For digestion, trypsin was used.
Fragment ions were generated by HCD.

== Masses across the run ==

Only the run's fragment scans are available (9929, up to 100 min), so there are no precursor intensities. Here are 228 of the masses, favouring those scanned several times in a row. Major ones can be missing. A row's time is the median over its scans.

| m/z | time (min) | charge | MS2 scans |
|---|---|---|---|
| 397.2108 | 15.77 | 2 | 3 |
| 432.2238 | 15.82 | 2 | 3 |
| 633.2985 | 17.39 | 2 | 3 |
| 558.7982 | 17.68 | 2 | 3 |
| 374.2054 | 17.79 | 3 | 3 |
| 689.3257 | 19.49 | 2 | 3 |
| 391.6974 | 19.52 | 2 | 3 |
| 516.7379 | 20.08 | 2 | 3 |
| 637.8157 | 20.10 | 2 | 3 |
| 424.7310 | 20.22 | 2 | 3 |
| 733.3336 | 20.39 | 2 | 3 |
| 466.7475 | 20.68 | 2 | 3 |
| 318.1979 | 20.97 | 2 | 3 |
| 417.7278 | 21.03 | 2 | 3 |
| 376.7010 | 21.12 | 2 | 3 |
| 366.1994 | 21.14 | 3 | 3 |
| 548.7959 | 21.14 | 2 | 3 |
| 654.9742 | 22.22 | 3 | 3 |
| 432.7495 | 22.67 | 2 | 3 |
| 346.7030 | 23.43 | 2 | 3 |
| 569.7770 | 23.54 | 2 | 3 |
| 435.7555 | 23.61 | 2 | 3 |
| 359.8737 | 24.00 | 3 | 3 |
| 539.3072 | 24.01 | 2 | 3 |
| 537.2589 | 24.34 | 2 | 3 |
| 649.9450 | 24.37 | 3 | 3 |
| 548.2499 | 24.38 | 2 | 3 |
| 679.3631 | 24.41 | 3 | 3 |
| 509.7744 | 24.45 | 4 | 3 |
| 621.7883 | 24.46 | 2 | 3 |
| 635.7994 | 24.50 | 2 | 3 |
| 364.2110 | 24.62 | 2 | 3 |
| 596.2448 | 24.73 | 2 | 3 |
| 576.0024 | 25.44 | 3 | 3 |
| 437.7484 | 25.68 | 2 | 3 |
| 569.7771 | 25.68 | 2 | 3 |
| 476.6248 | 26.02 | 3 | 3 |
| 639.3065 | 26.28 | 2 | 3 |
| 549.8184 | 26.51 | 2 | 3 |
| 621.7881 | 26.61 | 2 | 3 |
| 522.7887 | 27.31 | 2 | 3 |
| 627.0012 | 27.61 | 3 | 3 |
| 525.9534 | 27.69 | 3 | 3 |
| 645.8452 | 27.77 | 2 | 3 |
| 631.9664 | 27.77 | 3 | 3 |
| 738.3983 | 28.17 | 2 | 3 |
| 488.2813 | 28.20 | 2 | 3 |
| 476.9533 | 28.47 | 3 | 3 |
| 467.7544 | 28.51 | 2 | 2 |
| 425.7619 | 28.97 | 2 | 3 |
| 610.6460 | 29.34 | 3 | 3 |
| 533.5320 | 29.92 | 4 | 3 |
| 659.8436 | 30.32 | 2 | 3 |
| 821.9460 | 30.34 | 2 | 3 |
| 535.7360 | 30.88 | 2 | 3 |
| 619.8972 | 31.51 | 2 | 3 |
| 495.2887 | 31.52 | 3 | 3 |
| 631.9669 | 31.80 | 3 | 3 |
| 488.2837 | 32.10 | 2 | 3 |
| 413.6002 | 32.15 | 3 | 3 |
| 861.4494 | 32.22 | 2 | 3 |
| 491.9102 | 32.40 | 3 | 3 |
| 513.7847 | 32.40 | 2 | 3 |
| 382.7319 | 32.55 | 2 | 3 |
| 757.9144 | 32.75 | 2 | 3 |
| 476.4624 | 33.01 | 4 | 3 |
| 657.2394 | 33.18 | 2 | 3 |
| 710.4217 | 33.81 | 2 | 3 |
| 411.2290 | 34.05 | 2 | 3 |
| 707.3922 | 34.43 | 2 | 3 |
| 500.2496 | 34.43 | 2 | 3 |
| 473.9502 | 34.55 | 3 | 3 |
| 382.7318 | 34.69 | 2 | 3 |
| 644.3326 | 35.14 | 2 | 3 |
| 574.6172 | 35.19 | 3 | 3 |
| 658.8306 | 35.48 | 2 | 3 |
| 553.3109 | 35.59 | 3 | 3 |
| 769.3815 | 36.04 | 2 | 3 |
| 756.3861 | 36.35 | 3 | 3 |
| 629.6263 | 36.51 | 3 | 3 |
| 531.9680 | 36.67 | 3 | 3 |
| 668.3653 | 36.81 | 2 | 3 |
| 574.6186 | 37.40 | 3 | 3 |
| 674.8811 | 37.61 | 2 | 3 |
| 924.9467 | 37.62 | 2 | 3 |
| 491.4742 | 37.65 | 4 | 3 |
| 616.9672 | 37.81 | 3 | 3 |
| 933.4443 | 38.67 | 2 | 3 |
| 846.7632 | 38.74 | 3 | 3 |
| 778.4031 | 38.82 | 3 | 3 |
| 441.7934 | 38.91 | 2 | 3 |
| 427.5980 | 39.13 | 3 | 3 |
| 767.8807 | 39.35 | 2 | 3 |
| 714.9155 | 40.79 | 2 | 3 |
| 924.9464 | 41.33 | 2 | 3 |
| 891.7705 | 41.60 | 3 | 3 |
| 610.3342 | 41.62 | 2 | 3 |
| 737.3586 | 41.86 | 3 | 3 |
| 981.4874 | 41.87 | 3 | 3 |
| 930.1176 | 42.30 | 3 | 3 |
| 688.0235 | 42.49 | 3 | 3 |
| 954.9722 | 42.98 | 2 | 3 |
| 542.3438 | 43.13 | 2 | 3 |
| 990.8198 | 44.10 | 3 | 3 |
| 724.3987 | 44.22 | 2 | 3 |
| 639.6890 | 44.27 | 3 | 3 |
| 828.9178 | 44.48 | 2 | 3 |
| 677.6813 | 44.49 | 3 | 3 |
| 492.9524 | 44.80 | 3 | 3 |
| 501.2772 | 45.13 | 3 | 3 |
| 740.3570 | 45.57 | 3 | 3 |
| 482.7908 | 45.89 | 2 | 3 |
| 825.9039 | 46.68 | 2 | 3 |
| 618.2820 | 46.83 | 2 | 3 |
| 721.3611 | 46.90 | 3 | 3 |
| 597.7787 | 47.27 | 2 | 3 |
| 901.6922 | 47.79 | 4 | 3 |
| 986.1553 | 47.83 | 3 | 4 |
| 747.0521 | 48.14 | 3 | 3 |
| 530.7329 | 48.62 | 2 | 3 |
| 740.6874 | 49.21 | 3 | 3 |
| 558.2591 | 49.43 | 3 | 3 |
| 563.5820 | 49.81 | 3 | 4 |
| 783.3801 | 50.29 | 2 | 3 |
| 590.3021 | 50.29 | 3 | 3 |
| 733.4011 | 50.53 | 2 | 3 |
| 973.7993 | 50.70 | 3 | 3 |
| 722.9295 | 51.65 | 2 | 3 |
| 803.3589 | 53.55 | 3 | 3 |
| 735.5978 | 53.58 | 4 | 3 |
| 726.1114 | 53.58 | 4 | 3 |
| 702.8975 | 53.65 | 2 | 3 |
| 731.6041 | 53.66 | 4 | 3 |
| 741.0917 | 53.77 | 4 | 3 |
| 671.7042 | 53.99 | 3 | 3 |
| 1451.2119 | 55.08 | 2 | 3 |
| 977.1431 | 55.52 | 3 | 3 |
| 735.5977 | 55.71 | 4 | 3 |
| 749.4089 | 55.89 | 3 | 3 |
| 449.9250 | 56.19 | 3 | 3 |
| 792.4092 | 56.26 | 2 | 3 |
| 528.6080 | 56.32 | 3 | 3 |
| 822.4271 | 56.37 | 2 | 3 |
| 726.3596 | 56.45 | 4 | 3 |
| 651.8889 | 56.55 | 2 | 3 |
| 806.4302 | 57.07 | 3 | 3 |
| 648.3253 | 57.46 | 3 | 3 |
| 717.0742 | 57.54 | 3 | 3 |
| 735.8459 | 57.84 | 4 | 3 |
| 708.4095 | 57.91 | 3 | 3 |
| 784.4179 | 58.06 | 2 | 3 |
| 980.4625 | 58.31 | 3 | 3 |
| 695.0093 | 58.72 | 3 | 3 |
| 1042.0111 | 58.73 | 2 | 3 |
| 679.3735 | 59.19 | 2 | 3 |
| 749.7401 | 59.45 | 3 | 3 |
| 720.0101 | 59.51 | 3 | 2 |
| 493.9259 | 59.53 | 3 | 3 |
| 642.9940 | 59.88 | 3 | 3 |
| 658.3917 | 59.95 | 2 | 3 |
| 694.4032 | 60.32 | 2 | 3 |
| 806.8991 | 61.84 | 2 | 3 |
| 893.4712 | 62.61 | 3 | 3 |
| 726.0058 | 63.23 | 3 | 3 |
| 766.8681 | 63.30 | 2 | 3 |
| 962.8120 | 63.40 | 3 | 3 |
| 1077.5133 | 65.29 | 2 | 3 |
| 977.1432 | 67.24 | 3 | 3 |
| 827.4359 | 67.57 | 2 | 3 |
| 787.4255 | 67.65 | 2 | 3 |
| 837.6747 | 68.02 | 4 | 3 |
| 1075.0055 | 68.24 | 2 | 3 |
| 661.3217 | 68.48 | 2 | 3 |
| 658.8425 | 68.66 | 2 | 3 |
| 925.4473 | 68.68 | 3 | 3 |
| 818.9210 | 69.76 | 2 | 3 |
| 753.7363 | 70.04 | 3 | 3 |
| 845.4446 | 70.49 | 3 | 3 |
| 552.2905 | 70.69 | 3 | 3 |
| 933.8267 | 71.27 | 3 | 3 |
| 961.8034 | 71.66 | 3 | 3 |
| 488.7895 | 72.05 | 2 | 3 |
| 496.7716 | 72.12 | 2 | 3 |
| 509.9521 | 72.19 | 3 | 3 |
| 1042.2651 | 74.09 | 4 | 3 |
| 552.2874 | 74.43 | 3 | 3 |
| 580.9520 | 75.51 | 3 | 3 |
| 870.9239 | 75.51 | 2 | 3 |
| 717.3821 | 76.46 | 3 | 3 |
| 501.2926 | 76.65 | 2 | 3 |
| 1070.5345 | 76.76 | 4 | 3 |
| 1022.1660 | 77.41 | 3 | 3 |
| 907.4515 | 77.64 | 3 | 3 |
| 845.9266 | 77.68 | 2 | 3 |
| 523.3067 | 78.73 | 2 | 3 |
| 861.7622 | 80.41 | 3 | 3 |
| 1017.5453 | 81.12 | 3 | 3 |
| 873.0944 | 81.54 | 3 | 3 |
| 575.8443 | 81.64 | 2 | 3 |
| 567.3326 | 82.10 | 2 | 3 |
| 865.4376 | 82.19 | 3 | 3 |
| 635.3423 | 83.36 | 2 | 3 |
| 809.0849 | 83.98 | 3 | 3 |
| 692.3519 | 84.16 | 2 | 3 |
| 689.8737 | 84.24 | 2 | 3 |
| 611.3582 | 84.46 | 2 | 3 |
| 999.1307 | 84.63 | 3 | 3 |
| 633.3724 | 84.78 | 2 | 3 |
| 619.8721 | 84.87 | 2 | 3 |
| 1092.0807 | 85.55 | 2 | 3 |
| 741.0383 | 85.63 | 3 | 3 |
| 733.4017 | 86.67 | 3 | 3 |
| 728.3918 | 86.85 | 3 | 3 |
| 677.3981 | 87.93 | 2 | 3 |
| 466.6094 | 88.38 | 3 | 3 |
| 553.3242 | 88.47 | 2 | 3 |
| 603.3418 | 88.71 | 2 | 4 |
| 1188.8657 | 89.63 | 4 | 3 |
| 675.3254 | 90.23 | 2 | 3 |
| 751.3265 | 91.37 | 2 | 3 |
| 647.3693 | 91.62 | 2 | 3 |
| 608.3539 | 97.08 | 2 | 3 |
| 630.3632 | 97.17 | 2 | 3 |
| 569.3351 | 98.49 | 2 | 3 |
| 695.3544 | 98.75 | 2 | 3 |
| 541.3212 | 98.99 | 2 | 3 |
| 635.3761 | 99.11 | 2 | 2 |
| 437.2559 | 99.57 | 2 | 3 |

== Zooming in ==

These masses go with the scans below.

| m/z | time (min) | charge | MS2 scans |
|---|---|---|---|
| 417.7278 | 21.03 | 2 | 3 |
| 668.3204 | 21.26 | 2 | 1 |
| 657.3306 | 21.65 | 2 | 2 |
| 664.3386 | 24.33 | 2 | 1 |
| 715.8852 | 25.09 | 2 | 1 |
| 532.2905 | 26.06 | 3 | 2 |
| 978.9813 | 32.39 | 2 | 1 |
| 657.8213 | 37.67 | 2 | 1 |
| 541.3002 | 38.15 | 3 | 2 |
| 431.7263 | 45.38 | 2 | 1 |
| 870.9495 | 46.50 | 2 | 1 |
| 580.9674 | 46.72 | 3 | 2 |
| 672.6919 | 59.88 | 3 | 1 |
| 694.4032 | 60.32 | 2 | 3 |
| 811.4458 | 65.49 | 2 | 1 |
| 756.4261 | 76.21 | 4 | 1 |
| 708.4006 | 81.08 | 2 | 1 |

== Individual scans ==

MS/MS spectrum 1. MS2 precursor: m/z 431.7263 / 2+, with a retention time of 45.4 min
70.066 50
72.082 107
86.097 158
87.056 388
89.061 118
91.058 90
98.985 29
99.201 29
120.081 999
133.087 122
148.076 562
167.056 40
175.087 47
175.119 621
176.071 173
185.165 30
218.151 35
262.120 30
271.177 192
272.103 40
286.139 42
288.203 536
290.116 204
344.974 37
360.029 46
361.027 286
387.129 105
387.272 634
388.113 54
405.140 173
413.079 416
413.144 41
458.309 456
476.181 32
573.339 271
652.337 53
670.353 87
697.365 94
Possible sequences:
* (fo)-FNDAVIR | 0.90
Annotation: imm(V) 72.082 | imm(L/I) 86.097 | imm(N) 87.056 | imm(F) 120.081 | a1 148.076 | y1 175.119 | b1 176.071 | a2 262.120 | y2-NH3 271.177 | b2-H2O 272.103 | int. DAV 286.139 | y2 288.203 | b2 290.116 | b3-H2O 387.129 | y3 387.272 | b3-NH3 388.113 | b3 405.140 | y4 458.309 | b4 476.181 | y5 573.339 | y6-NH3 670.353

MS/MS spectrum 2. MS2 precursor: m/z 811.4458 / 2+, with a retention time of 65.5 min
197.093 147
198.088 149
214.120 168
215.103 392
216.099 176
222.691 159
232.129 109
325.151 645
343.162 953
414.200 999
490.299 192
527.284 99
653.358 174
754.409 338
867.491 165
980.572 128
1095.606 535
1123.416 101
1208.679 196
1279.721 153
Possible sequences:
* (fo)-VSQALDILTYTNKK | 0.85
Annotation: b2-H2O 197.093 | int. SQ-H2O 198.088 | b2 215.103 | int. SQ 216.099 | b3-H2O 325.151 | b3 343.162 | b4 414.200 | y4 490.299 | b5 527.284 | y5 653.358 | y6 754.409 | y7 867.491 | y8 980.572 | y9 1095.606 | y10 1208.679 | y11 1279.721

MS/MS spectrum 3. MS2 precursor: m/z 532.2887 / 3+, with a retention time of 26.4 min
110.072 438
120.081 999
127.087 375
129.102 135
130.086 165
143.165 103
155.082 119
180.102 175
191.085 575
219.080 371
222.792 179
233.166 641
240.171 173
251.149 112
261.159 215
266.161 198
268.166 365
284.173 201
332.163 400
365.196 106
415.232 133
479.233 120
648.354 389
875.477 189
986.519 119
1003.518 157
Possible sequences:
* M(ox)AIFIQNINHLHK | 0.99
Annotation: imm(H) 110.072 | imm(F) 120.081 | y1-H2O 129.102 | y1-NH3 130.086 | b2-CH4SO 155.082 | a2 191.085 | b2 219.080 | int. IF-CO 233.166 | int. HL 251.149 | int. IF 261.159 | y2-H2O 266.161 | b3-CH4SO 268.166 | y2 284.173 | b3 332.163 | b4-CH4SO 415.232 | b4 479.233 | y5 648.354 | y7 875.477 | y8-NH3 986.519

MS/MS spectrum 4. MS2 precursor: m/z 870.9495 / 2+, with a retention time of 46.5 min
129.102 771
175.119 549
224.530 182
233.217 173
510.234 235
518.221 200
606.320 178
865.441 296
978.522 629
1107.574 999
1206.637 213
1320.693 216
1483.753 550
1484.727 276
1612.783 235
Possible sequences:
* KEYNVEIEILGYDR | 0.99
Annotation: y1 175.119 | y4 510.234 | b4-NH3 518.221 | y7 865.441 | y8 978.522 | y9 1107.574 | y10 1206.637 | y11 1320.693 | y12 1483.753 | y13 1612.783

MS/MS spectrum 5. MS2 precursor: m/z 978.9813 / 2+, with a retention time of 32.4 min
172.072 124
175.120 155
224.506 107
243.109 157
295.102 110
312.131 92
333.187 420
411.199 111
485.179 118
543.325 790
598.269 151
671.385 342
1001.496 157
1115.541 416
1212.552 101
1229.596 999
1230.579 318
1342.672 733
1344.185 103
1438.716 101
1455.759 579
Possible sequences:
* GNAC(cam)VILNNNSEQPIGTR | 0.99
Annotation: b2 172.072 | y1 175.120 | b3 243.109 | y3 333.187 | b5-NH3 485.179 | y5 543.325 | b6-NH3 598.269 | y6 671.385 | y9 1001.496 | y10 1115.541 | y11-NH3 1212.552 | y11 1229.596 | y12 1342.672 | y13-NH3 1438.716 | y13 1455.759

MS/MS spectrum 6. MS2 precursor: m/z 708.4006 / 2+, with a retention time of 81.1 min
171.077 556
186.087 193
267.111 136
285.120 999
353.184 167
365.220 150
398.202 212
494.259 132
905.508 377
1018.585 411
Possible sequences:
* (fo)-AANIIGIQIEFAK | 0.85
Annotation: b2 171.077 | int. AN 186.087 | b3-H2O 267.111 | b3 285.120 | y3 365.220 | b4 398.202 | y4 494.259 | y8 905.508 | y9 1018.585

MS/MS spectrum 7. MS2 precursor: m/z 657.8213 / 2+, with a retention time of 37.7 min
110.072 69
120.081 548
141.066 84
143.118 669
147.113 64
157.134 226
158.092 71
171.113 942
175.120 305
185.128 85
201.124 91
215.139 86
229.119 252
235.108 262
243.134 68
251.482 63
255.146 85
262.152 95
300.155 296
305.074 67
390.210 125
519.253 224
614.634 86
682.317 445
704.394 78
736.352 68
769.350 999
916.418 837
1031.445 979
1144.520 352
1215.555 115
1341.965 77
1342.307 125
Possible sequences:
* VALDFSYEQSR | 0.99
Annotation: imm(F) 120.081 | a2 143.118 | int. AL-CO 157.134 | y1-NH3 158.092 | b2 171.113 | y1 175.120 | int. AL 185.128 | int. LD-CO 201.124 | int. LD 229.119 | int. FS 235.108 | y2 262.152 | int. ALD 300.155 | y3 390.210 | y4 519.253 | y5 682.317 | y6 769.350 | y7 916.418 | y8 1031.445 | y9 1144.520

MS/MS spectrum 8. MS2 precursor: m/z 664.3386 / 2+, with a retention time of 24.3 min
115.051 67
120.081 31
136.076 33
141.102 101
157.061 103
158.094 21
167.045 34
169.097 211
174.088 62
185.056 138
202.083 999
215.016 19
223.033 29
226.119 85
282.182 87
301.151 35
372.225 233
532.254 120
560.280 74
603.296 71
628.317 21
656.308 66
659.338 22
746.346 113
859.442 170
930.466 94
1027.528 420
Possible sequences:
* SNVPALE(me)AC(cam)PQK | 0.90
Annotation: int. PA-CO 141.102 | int. PA 169.097 | a2 174.088 | b2-NH3 185.056 | b2 202.083 | int. PQ 226.119 | int. PAL 282.182 | b3 301.151 | y3 372.225 | y4 532.254 | y5 603.296 | int. PALE(me)AC(cam) 656.308 | y6 746.346 | y7 859.442 | y8 930.466 | y9 1027.528

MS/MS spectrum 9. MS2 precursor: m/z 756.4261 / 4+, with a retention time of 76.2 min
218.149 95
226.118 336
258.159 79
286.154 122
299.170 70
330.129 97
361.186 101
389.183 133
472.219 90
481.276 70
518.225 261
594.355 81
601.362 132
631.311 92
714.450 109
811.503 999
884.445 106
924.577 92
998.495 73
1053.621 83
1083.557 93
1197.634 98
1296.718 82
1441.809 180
Possible sequences:
* IGQVKDENITVVWVPGAYELPLAAGALAK | 0.90
Annotation: y2 218.149 | int. PGA 226.118 | int. VW-CO 258.159 | int. VW 286.154 | b3 299.170 | int. PGAY 389.183 | int. PLAAGA 481.276 | int. PGAYE 518.225 | y7 601.362 | y8 714.450 | y9 811.503 | b8 884.445 | y10 924.577 | y11 1053.621 | b11 1197.634 | b12 1296.718 | y15 1441.809

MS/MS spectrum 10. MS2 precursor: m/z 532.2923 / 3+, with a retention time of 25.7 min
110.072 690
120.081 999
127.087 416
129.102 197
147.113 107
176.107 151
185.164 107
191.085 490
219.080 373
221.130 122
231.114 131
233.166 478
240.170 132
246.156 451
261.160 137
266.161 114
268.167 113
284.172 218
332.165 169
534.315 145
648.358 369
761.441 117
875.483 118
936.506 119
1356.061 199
The same precursor as scan 3. The peaks in common include scan 3's b2, b3, y2, y5 and y7.
Possible sequences:
* M(ox)AIFIQNINHLHK | 0.99
Annotation: imm(H) 110.072 | imm(F) 120.081 | y1-H2O 129.102 | y1 147.113 | a2 191.085 | b2 219.080 | int. IF-CO 233.166 | int. IF 261.160 | y2-H2O 266.161 | b3-CH4SO 268.167 | y2 284.172 | b3 332.165 | y4 534.315 | y5 648.358 | y6 761.441 | y7 875.483

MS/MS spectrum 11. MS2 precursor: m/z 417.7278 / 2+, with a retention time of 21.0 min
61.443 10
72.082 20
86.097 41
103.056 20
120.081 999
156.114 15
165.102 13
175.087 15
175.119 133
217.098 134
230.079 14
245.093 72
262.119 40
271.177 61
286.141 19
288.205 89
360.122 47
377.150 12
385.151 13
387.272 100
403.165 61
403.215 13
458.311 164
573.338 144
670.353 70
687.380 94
Against scan 1, this peptide measures about 28.00 Da lighter. The peaks in common include that scan's y1, y2, y3, y4 and y5. Moved by the same mass: scan 1's b2 to 262.119, b3 to 377.150.
Possible sequences:
* FNDAVIR | 0.99
Annotation: imm(V) 72.082 | imm(L/I) 86.097 | imm(F) 120.081 | y1 175.119 | int. ND 230.079 | b2-NH3 245.093 | b2 262.119 | y2-NH3 271.177 | int. DAV 286.141 | y2 288.205 | b3-NH3 360.122 | b3 377.150 | y3 387.272 | y4 458.311 | y5 573.338 | y6-NH3 670.353 | y6 687.380

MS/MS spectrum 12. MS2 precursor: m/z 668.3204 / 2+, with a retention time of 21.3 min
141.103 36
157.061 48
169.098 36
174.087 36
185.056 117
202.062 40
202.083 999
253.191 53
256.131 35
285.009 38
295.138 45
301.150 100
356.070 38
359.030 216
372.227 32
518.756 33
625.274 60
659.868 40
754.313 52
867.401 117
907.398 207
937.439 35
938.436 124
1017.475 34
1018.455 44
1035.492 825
Against scan 8, the neutral mass is about 7.96 Da heavier. The peaks in common include scan 8's b2, b3 and y3. Shifted by that mass: scan 8's y6 to 754.313, y7 to 867.401, y8 to 938.436, y9 to 1035.492.
Possible sequences:
* SNVPALEAC(cam)PQK with a sodium ion in place of a proton (+21.982 Da); the site is not settled | 0.90
Annotation: int. PA-CO 141.103 | int. PA 169.098 | a2 174.087 | b2-NH3 185.056 | b2 202.083 | b3 301.150 | y3 372.227 | y6 754.313 | y7 867.401 | y8 938.436 | y9-H2O 1017.475 | y9-NH3 1018.455 | y9 1035.492

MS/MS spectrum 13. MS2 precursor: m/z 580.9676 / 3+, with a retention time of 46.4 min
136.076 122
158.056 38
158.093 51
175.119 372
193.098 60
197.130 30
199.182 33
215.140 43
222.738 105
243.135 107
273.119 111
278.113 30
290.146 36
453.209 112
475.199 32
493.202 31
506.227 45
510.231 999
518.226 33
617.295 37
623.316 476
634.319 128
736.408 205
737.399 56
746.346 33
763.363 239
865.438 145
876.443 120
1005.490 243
The same neutral mass as scan 4, in a different charge state and at about the same time. The peaks in common include that scan's y1, y4 and y7.
Possible sequences:
* KEYNVEIEILGYDR | 0.99
Annotation: imm(Y) 136.076 | y1-NH3 158.093 | y1 175.119 | int. EI-CO 215.140 | int. EI 243.135 | y2-NH3 273.119 | int. YN 278.113 | y2 290.146 | y3 453.209 | y4-NH3 493.202 | int. EYNV 506.227 | y4 510.231 | b4-NH3 518.226 | b5-NH3 617.295 | y5 623.316 | b5 634.319 | b6 763.363 | y7 865.438 | b7 876.443 | b8 1005.490

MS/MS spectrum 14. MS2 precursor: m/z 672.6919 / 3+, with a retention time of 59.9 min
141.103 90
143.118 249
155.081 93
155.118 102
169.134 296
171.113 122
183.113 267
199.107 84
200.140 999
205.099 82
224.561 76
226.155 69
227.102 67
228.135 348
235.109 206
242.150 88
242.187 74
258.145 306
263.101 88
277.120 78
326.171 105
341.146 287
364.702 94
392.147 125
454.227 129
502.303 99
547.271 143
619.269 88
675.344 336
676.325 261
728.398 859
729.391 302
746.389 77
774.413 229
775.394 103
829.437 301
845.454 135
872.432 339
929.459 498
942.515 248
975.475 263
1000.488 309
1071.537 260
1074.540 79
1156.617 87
Possible sequences:
* NLDFELKDVLTPENIQK | 0.99
Annotation: a2 200.140 | b2 228.135 | y2-NH3 258.145 | int. PEN 341.146 | y6^2 364.702 | int. DFE 392.147 | int. PENI 454.227 | y4 502.303 | b5 619.269 | y6 728.398 | y7 829.437 | y8 942.515 | b8 975.475 | b9 1074.540 | y10 1156.617

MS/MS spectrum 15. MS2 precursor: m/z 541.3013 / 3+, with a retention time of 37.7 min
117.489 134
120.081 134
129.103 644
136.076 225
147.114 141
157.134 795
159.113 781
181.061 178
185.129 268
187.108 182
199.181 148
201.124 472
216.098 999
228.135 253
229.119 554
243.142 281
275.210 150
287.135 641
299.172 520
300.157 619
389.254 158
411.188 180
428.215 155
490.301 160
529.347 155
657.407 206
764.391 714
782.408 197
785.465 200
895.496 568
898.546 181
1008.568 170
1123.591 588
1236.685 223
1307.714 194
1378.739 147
Possible sequences:
* VSQALDILT(fo)YTNKK | 0.85
Annotation: y1-H2O 129.103 | imm(Y) 136.076 | y1 147.114 | a2 159.113 | b2 187.108 | y2 275.210 | int. SQA 287.135 | int. ALD 300.157 | y3 389.254 | int. QALD 428.215 | y4 490.301 | y6-H2O 764.391 | y6 782.408 | y7 895.496 | y8 1008.568 | y9 1123.591 | y10 1236.685 | y11 1307.714

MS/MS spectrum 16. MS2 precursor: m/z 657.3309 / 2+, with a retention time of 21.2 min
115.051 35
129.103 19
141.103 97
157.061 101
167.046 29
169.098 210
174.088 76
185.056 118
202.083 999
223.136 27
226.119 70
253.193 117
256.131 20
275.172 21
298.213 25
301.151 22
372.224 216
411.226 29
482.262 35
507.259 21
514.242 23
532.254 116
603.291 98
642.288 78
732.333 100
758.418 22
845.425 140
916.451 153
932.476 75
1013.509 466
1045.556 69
Compared with scan 8, this peptide measures about 14.02 Da lighter. The peaks in common include that scan's b2, b3, y3, y4 and y5. Shifted by that mass: scan 8's y6 to 732.333, y7 to 845.425, y8 to 916.451, y9 to 1013.509.
Possible sequences:
* SNVPALEAC(cam)PQK | 0.99
Annotation: y1-H2O 129.103 | int. PA-CO 141.103 | int. PA 169.098 | a2 174.088 | b2-NH3 185.056 | b2 202.083 | int. PQ 226.119 | y2 275.172 | b3 301.151 | y3 372.224 | int. PALE 411.226 | int. PALEA 482.262 | y9^2 507.259 | y4-H2O 514.242 | y4 532.254 | y5 603.291 | int. PALEAC(cam) 642.288 | y6 732.333 | y7 845.425 | y8 916.451 | y9 1013.509

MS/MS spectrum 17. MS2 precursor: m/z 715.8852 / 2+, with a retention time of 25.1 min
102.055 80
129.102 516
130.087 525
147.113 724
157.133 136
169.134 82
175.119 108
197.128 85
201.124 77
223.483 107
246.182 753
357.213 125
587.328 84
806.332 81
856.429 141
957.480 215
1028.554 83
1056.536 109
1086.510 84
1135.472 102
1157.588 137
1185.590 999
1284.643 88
Possible sequences:
* VPSFRPGDTVEVK | 0.99
Annotation: imm(E) 102.055 | y1-H2O 129.102 | y1-NH3 130.087 | y1 147.113 | a2 169.134 | b2 197.128 | int. TV 201.124 | y2 246.182 | y3-H2O 357.213 | b5 587.328 | b8 856.429 | b9 957.480 | a10 1028.554 | b10 1056.536 | a11 1157.588 | b11 1185.590 | b12 1284.643

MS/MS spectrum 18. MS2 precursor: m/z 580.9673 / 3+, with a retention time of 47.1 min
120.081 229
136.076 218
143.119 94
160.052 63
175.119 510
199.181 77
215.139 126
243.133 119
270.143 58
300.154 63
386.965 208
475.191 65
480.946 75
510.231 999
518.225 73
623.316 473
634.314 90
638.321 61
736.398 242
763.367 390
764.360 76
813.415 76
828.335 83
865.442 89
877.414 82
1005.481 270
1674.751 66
Same precursor as scan 13. Shared peaks include scan 13's b5, b6, b8, y1, y4, y5 and y7.
Possible sequences:
* KEYNVEIEILGYDR | 0.99
Annotation: imm(Y) 136.076 | y1 175.119 | int. EI-CO 215.139 | int. EI 243.133 | y4 510.231 | b4-NH3 518.225 | y5 623.316 | b5 634.314 | y6 736.398 | b6 763.367 | y7 865.442 | b8 1005.481

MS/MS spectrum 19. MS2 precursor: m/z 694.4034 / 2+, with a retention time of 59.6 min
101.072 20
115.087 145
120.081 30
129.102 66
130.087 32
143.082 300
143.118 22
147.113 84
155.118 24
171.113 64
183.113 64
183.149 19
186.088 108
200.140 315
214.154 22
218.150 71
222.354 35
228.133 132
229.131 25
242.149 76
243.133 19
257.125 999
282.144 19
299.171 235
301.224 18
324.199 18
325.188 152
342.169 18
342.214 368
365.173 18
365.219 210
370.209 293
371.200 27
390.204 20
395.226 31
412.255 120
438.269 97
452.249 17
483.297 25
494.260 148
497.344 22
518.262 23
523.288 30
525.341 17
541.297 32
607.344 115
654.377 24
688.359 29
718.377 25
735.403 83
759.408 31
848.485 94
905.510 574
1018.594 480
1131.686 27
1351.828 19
Relative to scan 6, the neutral mass is about 27.99 Da lighter. Recurring here: that scan's y3, y4, y8 and y9. Shifted by that mass: scan 6's b2 to 143.082, b3 to 257.125, b4 to 370.209.
Possible sequences:
* AANIIGIQIEFAK | 0.99
Annotation: imm(Q) 101.072 | a2 115.087 | imm(F) 120.081 | y1-H2O 129.102 | y1-NH3 130.087 | b2 143.082 | int. IG-CO 143.118 | y1 147.113 | int. IG 171.113 | int. AN 186.088 | y2-H2O 200.140 | int. IQ-CO 214.154 | y2 218.150 | int. NI 228.133 | a3 229.131 | int. IQ 242.149 | int. IE 243.133 | b3 257.125 | int. ANI 299.171 | a4 342.214 | y3 365.219 | b4 370.209 | int. IEF 390.204 | int. ANII 412.255 | b5 483.297 | y4 494.260 | int. QIEF 518.262 | b6-NH3 523.288 | y5 607.344 | y6-NH3 718.377 | y6 735.403 | y7 848.485 | y8 905.510 | y9 1018.594 | y10 1131.686

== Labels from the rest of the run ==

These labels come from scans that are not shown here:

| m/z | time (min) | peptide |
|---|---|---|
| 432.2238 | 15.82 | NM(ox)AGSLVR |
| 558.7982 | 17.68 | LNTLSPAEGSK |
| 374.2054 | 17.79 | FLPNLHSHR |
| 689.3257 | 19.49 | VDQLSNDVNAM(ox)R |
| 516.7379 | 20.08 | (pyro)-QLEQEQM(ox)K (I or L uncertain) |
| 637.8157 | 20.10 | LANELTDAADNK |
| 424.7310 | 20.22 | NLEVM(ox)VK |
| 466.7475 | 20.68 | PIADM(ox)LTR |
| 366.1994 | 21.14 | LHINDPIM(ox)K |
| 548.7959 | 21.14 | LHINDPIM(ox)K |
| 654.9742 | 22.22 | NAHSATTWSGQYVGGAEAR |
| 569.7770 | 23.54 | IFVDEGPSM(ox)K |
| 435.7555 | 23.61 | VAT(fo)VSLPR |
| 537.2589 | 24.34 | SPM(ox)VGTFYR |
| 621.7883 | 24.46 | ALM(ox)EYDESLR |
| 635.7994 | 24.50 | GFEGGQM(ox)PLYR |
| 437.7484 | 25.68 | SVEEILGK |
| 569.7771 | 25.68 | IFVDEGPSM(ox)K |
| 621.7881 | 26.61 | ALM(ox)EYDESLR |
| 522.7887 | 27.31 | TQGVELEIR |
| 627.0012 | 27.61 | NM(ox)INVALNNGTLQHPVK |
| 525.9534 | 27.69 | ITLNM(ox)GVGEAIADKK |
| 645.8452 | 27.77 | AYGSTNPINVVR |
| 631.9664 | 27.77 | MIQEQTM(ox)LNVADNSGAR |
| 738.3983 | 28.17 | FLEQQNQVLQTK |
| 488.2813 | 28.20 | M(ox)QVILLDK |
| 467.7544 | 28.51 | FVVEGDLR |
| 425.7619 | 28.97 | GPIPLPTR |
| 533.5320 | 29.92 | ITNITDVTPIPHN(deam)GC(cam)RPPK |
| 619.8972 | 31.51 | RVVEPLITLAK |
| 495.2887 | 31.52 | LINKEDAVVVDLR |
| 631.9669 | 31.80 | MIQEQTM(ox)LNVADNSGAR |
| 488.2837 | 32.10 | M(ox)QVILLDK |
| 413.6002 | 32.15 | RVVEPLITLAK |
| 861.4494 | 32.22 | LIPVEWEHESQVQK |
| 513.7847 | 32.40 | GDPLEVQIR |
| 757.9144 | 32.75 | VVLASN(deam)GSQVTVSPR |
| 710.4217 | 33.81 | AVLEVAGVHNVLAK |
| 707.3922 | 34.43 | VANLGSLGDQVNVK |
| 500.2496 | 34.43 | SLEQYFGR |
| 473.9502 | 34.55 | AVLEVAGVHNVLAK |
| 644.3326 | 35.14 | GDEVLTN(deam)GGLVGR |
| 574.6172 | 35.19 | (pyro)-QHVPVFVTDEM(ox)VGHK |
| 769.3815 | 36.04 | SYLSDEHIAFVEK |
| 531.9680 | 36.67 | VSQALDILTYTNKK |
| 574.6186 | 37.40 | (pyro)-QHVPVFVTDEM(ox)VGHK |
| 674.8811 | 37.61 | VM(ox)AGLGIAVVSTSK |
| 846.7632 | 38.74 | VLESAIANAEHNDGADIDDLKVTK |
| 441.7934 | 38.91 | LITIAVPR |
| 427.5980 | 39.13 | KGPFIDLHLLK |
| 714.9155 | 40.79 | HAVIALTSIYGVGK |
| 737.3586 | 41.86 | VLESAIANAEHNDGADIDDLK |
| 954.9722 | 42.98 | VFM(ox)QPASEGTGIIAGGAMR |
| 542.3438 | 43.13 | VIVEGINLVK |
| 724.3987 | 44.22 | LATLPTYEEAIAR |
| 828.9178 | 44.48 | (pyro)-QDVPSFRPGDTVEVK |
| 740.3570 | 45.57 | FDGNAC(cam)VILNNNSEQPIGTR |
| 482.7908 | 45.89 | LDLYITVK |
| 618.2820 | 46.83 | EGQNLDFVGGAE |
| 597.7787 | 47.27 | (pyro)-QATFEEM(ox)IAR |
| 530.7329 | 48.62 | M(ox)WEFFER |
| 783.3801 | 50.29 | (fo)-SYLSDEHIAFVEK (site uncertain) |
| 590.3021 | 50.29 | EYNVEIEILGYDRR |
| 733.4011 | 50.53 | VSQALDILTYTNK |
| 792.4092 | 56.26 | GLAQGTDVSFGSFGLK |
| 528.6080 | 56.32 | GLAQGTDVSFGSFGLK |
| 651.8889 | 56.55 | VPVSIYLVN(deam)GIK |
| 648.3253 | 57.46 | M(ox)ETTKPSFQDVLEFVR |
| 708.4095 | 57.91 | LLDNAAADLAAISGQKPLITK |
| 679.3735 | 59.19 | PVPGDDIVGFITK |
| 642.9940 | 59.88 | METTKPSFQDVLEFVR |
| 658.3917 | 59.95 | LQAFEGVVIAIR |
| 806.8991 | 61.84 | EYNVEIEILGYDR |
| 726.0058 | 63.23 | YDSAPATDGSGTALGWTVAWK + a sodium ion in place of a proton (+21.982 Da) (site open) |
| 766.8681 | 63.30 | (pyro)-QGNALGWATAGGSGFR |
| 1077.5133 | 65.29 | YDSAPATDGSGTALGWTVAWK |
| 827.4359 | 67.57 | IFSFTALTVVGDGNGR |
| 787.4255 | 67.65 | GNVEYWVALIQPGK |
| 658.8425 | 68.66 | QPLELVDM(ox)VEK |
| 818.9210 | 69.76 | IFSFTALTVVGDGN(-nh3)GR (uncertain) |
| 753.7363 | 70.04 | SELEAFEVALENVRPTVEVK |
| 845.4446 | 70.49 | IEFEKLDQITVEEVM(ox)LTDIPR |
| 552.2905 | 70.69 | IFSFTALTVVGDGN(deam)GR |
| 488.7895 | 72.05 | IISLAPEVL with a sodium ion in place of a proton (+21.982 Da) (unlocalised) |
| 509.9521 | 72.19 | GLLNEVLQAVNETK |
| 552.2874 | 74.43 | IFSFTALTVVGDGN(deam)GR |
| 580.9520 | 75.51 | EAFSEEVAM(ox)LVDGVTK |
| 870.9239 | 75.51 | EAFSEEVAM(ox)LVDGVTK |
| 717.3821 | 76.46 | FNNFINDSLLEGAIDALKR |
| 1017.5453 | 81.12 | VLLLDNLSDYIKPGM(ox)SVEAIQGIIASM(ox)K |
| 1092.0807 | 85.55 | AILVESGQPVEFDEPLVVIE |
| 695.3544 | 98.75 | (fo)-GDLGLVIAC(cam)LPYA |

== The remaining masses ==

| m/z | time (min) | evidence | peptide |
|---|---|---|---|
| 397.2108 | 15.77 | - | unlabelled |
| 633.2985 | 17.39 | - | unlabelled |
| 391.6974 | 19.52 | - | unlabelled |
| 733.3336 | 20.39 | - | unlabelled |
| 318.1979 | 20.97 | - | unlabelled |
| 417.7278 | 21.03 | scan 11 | FNDAVIR |
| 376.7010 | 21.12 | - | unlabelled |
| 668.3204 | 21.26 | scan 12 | SNVPALEAC(cam)PQK plus a sodium ion in place of a proton (+21.982 Da), site not determined |
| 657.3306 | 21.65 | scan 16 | SNVPALEAC(cam)PQK |
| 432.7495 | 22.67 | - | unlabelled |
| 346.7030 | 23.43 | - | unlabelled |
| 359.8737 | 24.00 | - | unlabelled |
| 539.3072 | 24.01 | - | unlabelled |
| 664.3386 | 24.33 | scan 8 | SNVPALE(me)AC(cam)PQK |
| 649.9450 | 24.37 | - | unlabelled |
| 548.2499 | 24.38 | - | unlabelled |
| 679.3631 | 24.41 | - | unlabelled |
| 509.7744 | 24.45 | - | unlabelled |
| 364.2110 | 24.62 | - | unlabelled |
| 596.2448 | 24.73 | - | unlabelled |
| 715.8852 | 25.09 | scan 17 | VPSFRPGDTVEVK |
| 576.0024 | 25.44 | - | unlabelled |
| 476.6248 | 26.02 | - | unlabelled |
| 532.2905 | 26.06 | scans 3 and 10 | M(ox)AIFIQNINHLHK |
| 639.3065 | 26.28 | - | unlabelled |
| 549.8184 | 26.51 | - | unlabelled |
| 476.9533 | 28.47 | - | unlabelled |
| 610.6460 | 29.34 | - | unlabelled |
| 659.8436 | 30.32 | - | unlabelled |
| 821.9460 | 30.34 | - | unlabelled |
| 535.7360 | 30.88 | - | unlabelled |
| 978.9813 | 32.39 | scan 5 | GNAC(cam)VILNNNSEQPIGTR |
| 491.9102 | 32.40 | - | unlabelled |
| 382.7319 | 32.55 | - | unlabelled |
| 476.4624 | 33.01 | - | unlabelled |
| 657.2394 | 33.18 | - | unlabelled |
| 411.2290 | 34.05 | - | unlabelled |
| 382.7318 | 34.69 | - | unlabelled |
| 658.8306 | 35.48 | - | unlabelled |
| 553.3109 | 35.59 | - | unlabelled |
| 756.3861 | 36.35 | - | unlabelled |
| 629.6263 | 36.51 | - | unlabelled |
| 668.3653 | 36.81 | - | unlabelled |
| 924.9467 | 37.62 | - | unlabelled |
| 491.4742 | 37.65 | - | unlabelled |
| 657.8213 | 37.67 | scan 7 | VALDFSYEQSR |
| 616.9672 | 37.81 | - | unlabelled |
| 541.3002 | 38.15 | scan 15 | VSQALDILT(fo)YTNKK |
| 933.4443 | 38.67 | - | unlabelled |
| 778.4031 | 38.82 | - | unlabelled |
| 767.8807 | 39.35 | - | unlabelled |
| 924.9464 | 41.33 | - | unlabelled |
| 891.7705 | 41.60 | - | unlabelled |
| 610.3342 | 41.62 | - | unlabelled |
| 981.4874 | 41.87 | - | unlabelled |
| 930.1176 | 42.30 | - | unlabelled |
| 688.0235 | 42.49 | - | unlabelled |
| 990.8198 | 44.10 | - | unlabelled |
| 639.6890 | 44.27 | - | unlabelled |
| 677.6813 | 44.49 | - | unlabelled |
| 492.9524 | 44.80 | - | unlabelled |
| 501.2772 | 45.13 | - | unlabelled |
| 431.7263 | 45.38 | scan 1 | (fo)-FNDAVIR |
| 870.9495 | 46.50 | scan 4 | KEYNVEIEILGYDR |
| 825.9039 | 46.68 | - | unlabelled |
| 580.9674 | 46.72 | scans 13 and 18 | KEYNVEIEILGYDR |
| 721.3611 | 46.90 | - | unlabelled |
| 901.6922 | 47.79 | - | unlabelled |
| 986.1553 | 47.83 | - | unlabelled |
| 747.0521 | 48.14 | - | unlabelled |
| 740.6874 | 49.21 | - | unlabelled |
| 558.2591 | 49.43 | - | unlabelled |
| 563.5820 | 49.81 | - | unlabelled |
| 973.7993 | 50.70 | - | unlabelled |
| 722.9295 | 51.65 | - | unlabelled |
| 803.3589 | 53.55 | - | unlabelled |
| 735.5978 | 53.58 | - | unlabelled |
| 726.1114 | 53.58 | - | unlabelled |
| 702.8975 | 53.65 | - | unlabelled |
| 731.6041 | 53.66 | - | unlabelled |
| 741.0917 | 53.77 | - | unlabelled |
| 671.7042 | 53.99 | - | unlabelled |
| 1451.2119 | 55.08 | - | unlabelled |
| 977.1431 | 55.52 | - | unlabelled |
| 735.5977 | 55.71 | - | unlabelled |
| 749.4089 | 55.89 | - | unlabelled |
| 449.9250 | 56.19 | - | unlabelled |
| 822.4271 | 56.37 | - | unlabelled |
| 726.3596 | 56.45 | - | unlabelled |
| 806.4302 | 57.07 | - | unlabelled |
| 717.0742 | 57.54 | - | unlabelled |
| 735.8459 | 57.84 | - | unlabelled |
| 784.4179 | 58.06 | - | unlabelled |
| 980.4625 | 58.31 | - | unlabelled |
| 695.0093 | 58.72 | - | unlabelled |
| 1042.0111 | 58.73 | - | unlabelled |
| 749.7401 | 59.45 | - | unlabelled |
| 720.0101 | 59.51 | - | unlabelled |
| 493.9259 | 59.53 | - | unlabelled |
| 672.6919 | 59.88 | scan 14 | NLDFELKDVLTPENIQK |
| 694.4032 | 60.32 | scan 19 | AANIIGIQIEFAK |
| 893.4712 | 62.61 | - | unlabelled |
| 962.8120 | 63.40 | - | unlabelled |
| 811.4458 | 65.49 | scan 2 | (fo)-VSQALDILTYTNKK |
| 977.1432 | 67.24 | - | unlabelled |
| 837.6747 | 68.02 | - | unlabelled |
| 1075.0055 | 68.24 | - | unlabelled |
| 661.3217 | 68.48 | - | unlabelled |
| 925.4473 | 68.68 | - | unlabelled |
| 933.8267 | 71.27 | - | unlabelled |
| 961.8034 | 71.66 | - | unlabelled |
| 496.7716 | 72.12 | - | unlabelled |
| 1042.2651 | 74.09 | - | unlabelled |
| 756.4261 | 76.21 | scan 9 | IGQVKDENITVVWVPGAYELPLAAGALAK |
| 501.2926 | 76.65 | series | likely an ethoxylated polymer, one of a series 44.026 Da apart in neutral mass |
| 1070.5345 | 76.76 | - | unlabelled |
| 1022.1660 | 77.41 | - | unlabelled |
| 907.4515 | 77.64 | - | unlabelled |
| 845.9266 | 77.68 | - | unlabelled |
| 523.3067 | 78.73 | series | likely an ethoxylated polymer, one of a series 44.026 Da apart in neutral mass |
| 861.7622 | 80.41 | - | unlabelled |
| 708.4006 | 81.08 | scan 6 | (fo)-AANIIGIQIEFAK |
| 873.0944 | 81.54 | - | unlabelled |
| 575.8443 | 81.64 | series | likely an ethoxylated polymer, one of a series 44.026 Da apart in neutral mass |
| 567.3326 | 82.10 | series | likely an ethoxylated polymer, one of a series 44.026 Da apart in neutral mass |
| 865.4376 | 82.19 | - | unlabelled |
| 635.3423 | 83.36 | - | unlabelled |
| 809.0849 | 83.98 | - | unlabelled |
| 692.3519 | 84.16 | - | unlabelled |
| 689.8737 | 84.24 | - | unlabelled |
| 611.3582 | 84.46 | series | likely an ethoxylated polymer, one of a series 44.026 Da apart in neutral mass |
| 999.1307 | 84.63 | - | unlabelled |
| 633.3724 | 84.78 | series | likely an ethoxylated polymer, one of a series 44.026 Da apart in neutral mass |
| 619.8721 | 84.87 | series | likely an ethoxylated polymer, one of a series 44.026 Da apart in neutral mass |
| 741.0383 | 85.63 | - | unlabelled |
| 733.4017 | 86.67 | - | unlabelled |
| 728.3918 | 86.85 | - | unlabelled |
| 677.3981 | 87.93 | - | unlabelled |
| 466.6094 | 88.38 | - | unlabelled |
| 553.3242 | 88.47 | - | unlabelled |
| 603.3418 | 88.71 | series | likely an ethoxylated polymer, one of a series 44.026 Da apart in neutral mass |
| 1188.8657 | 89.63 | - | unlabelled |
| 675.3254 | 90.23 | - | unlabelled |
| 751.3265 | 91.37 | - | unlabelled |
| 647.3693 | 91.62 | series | likely an ethoxylated polymer, one of a series 44.026 Da apart in neutral mass |
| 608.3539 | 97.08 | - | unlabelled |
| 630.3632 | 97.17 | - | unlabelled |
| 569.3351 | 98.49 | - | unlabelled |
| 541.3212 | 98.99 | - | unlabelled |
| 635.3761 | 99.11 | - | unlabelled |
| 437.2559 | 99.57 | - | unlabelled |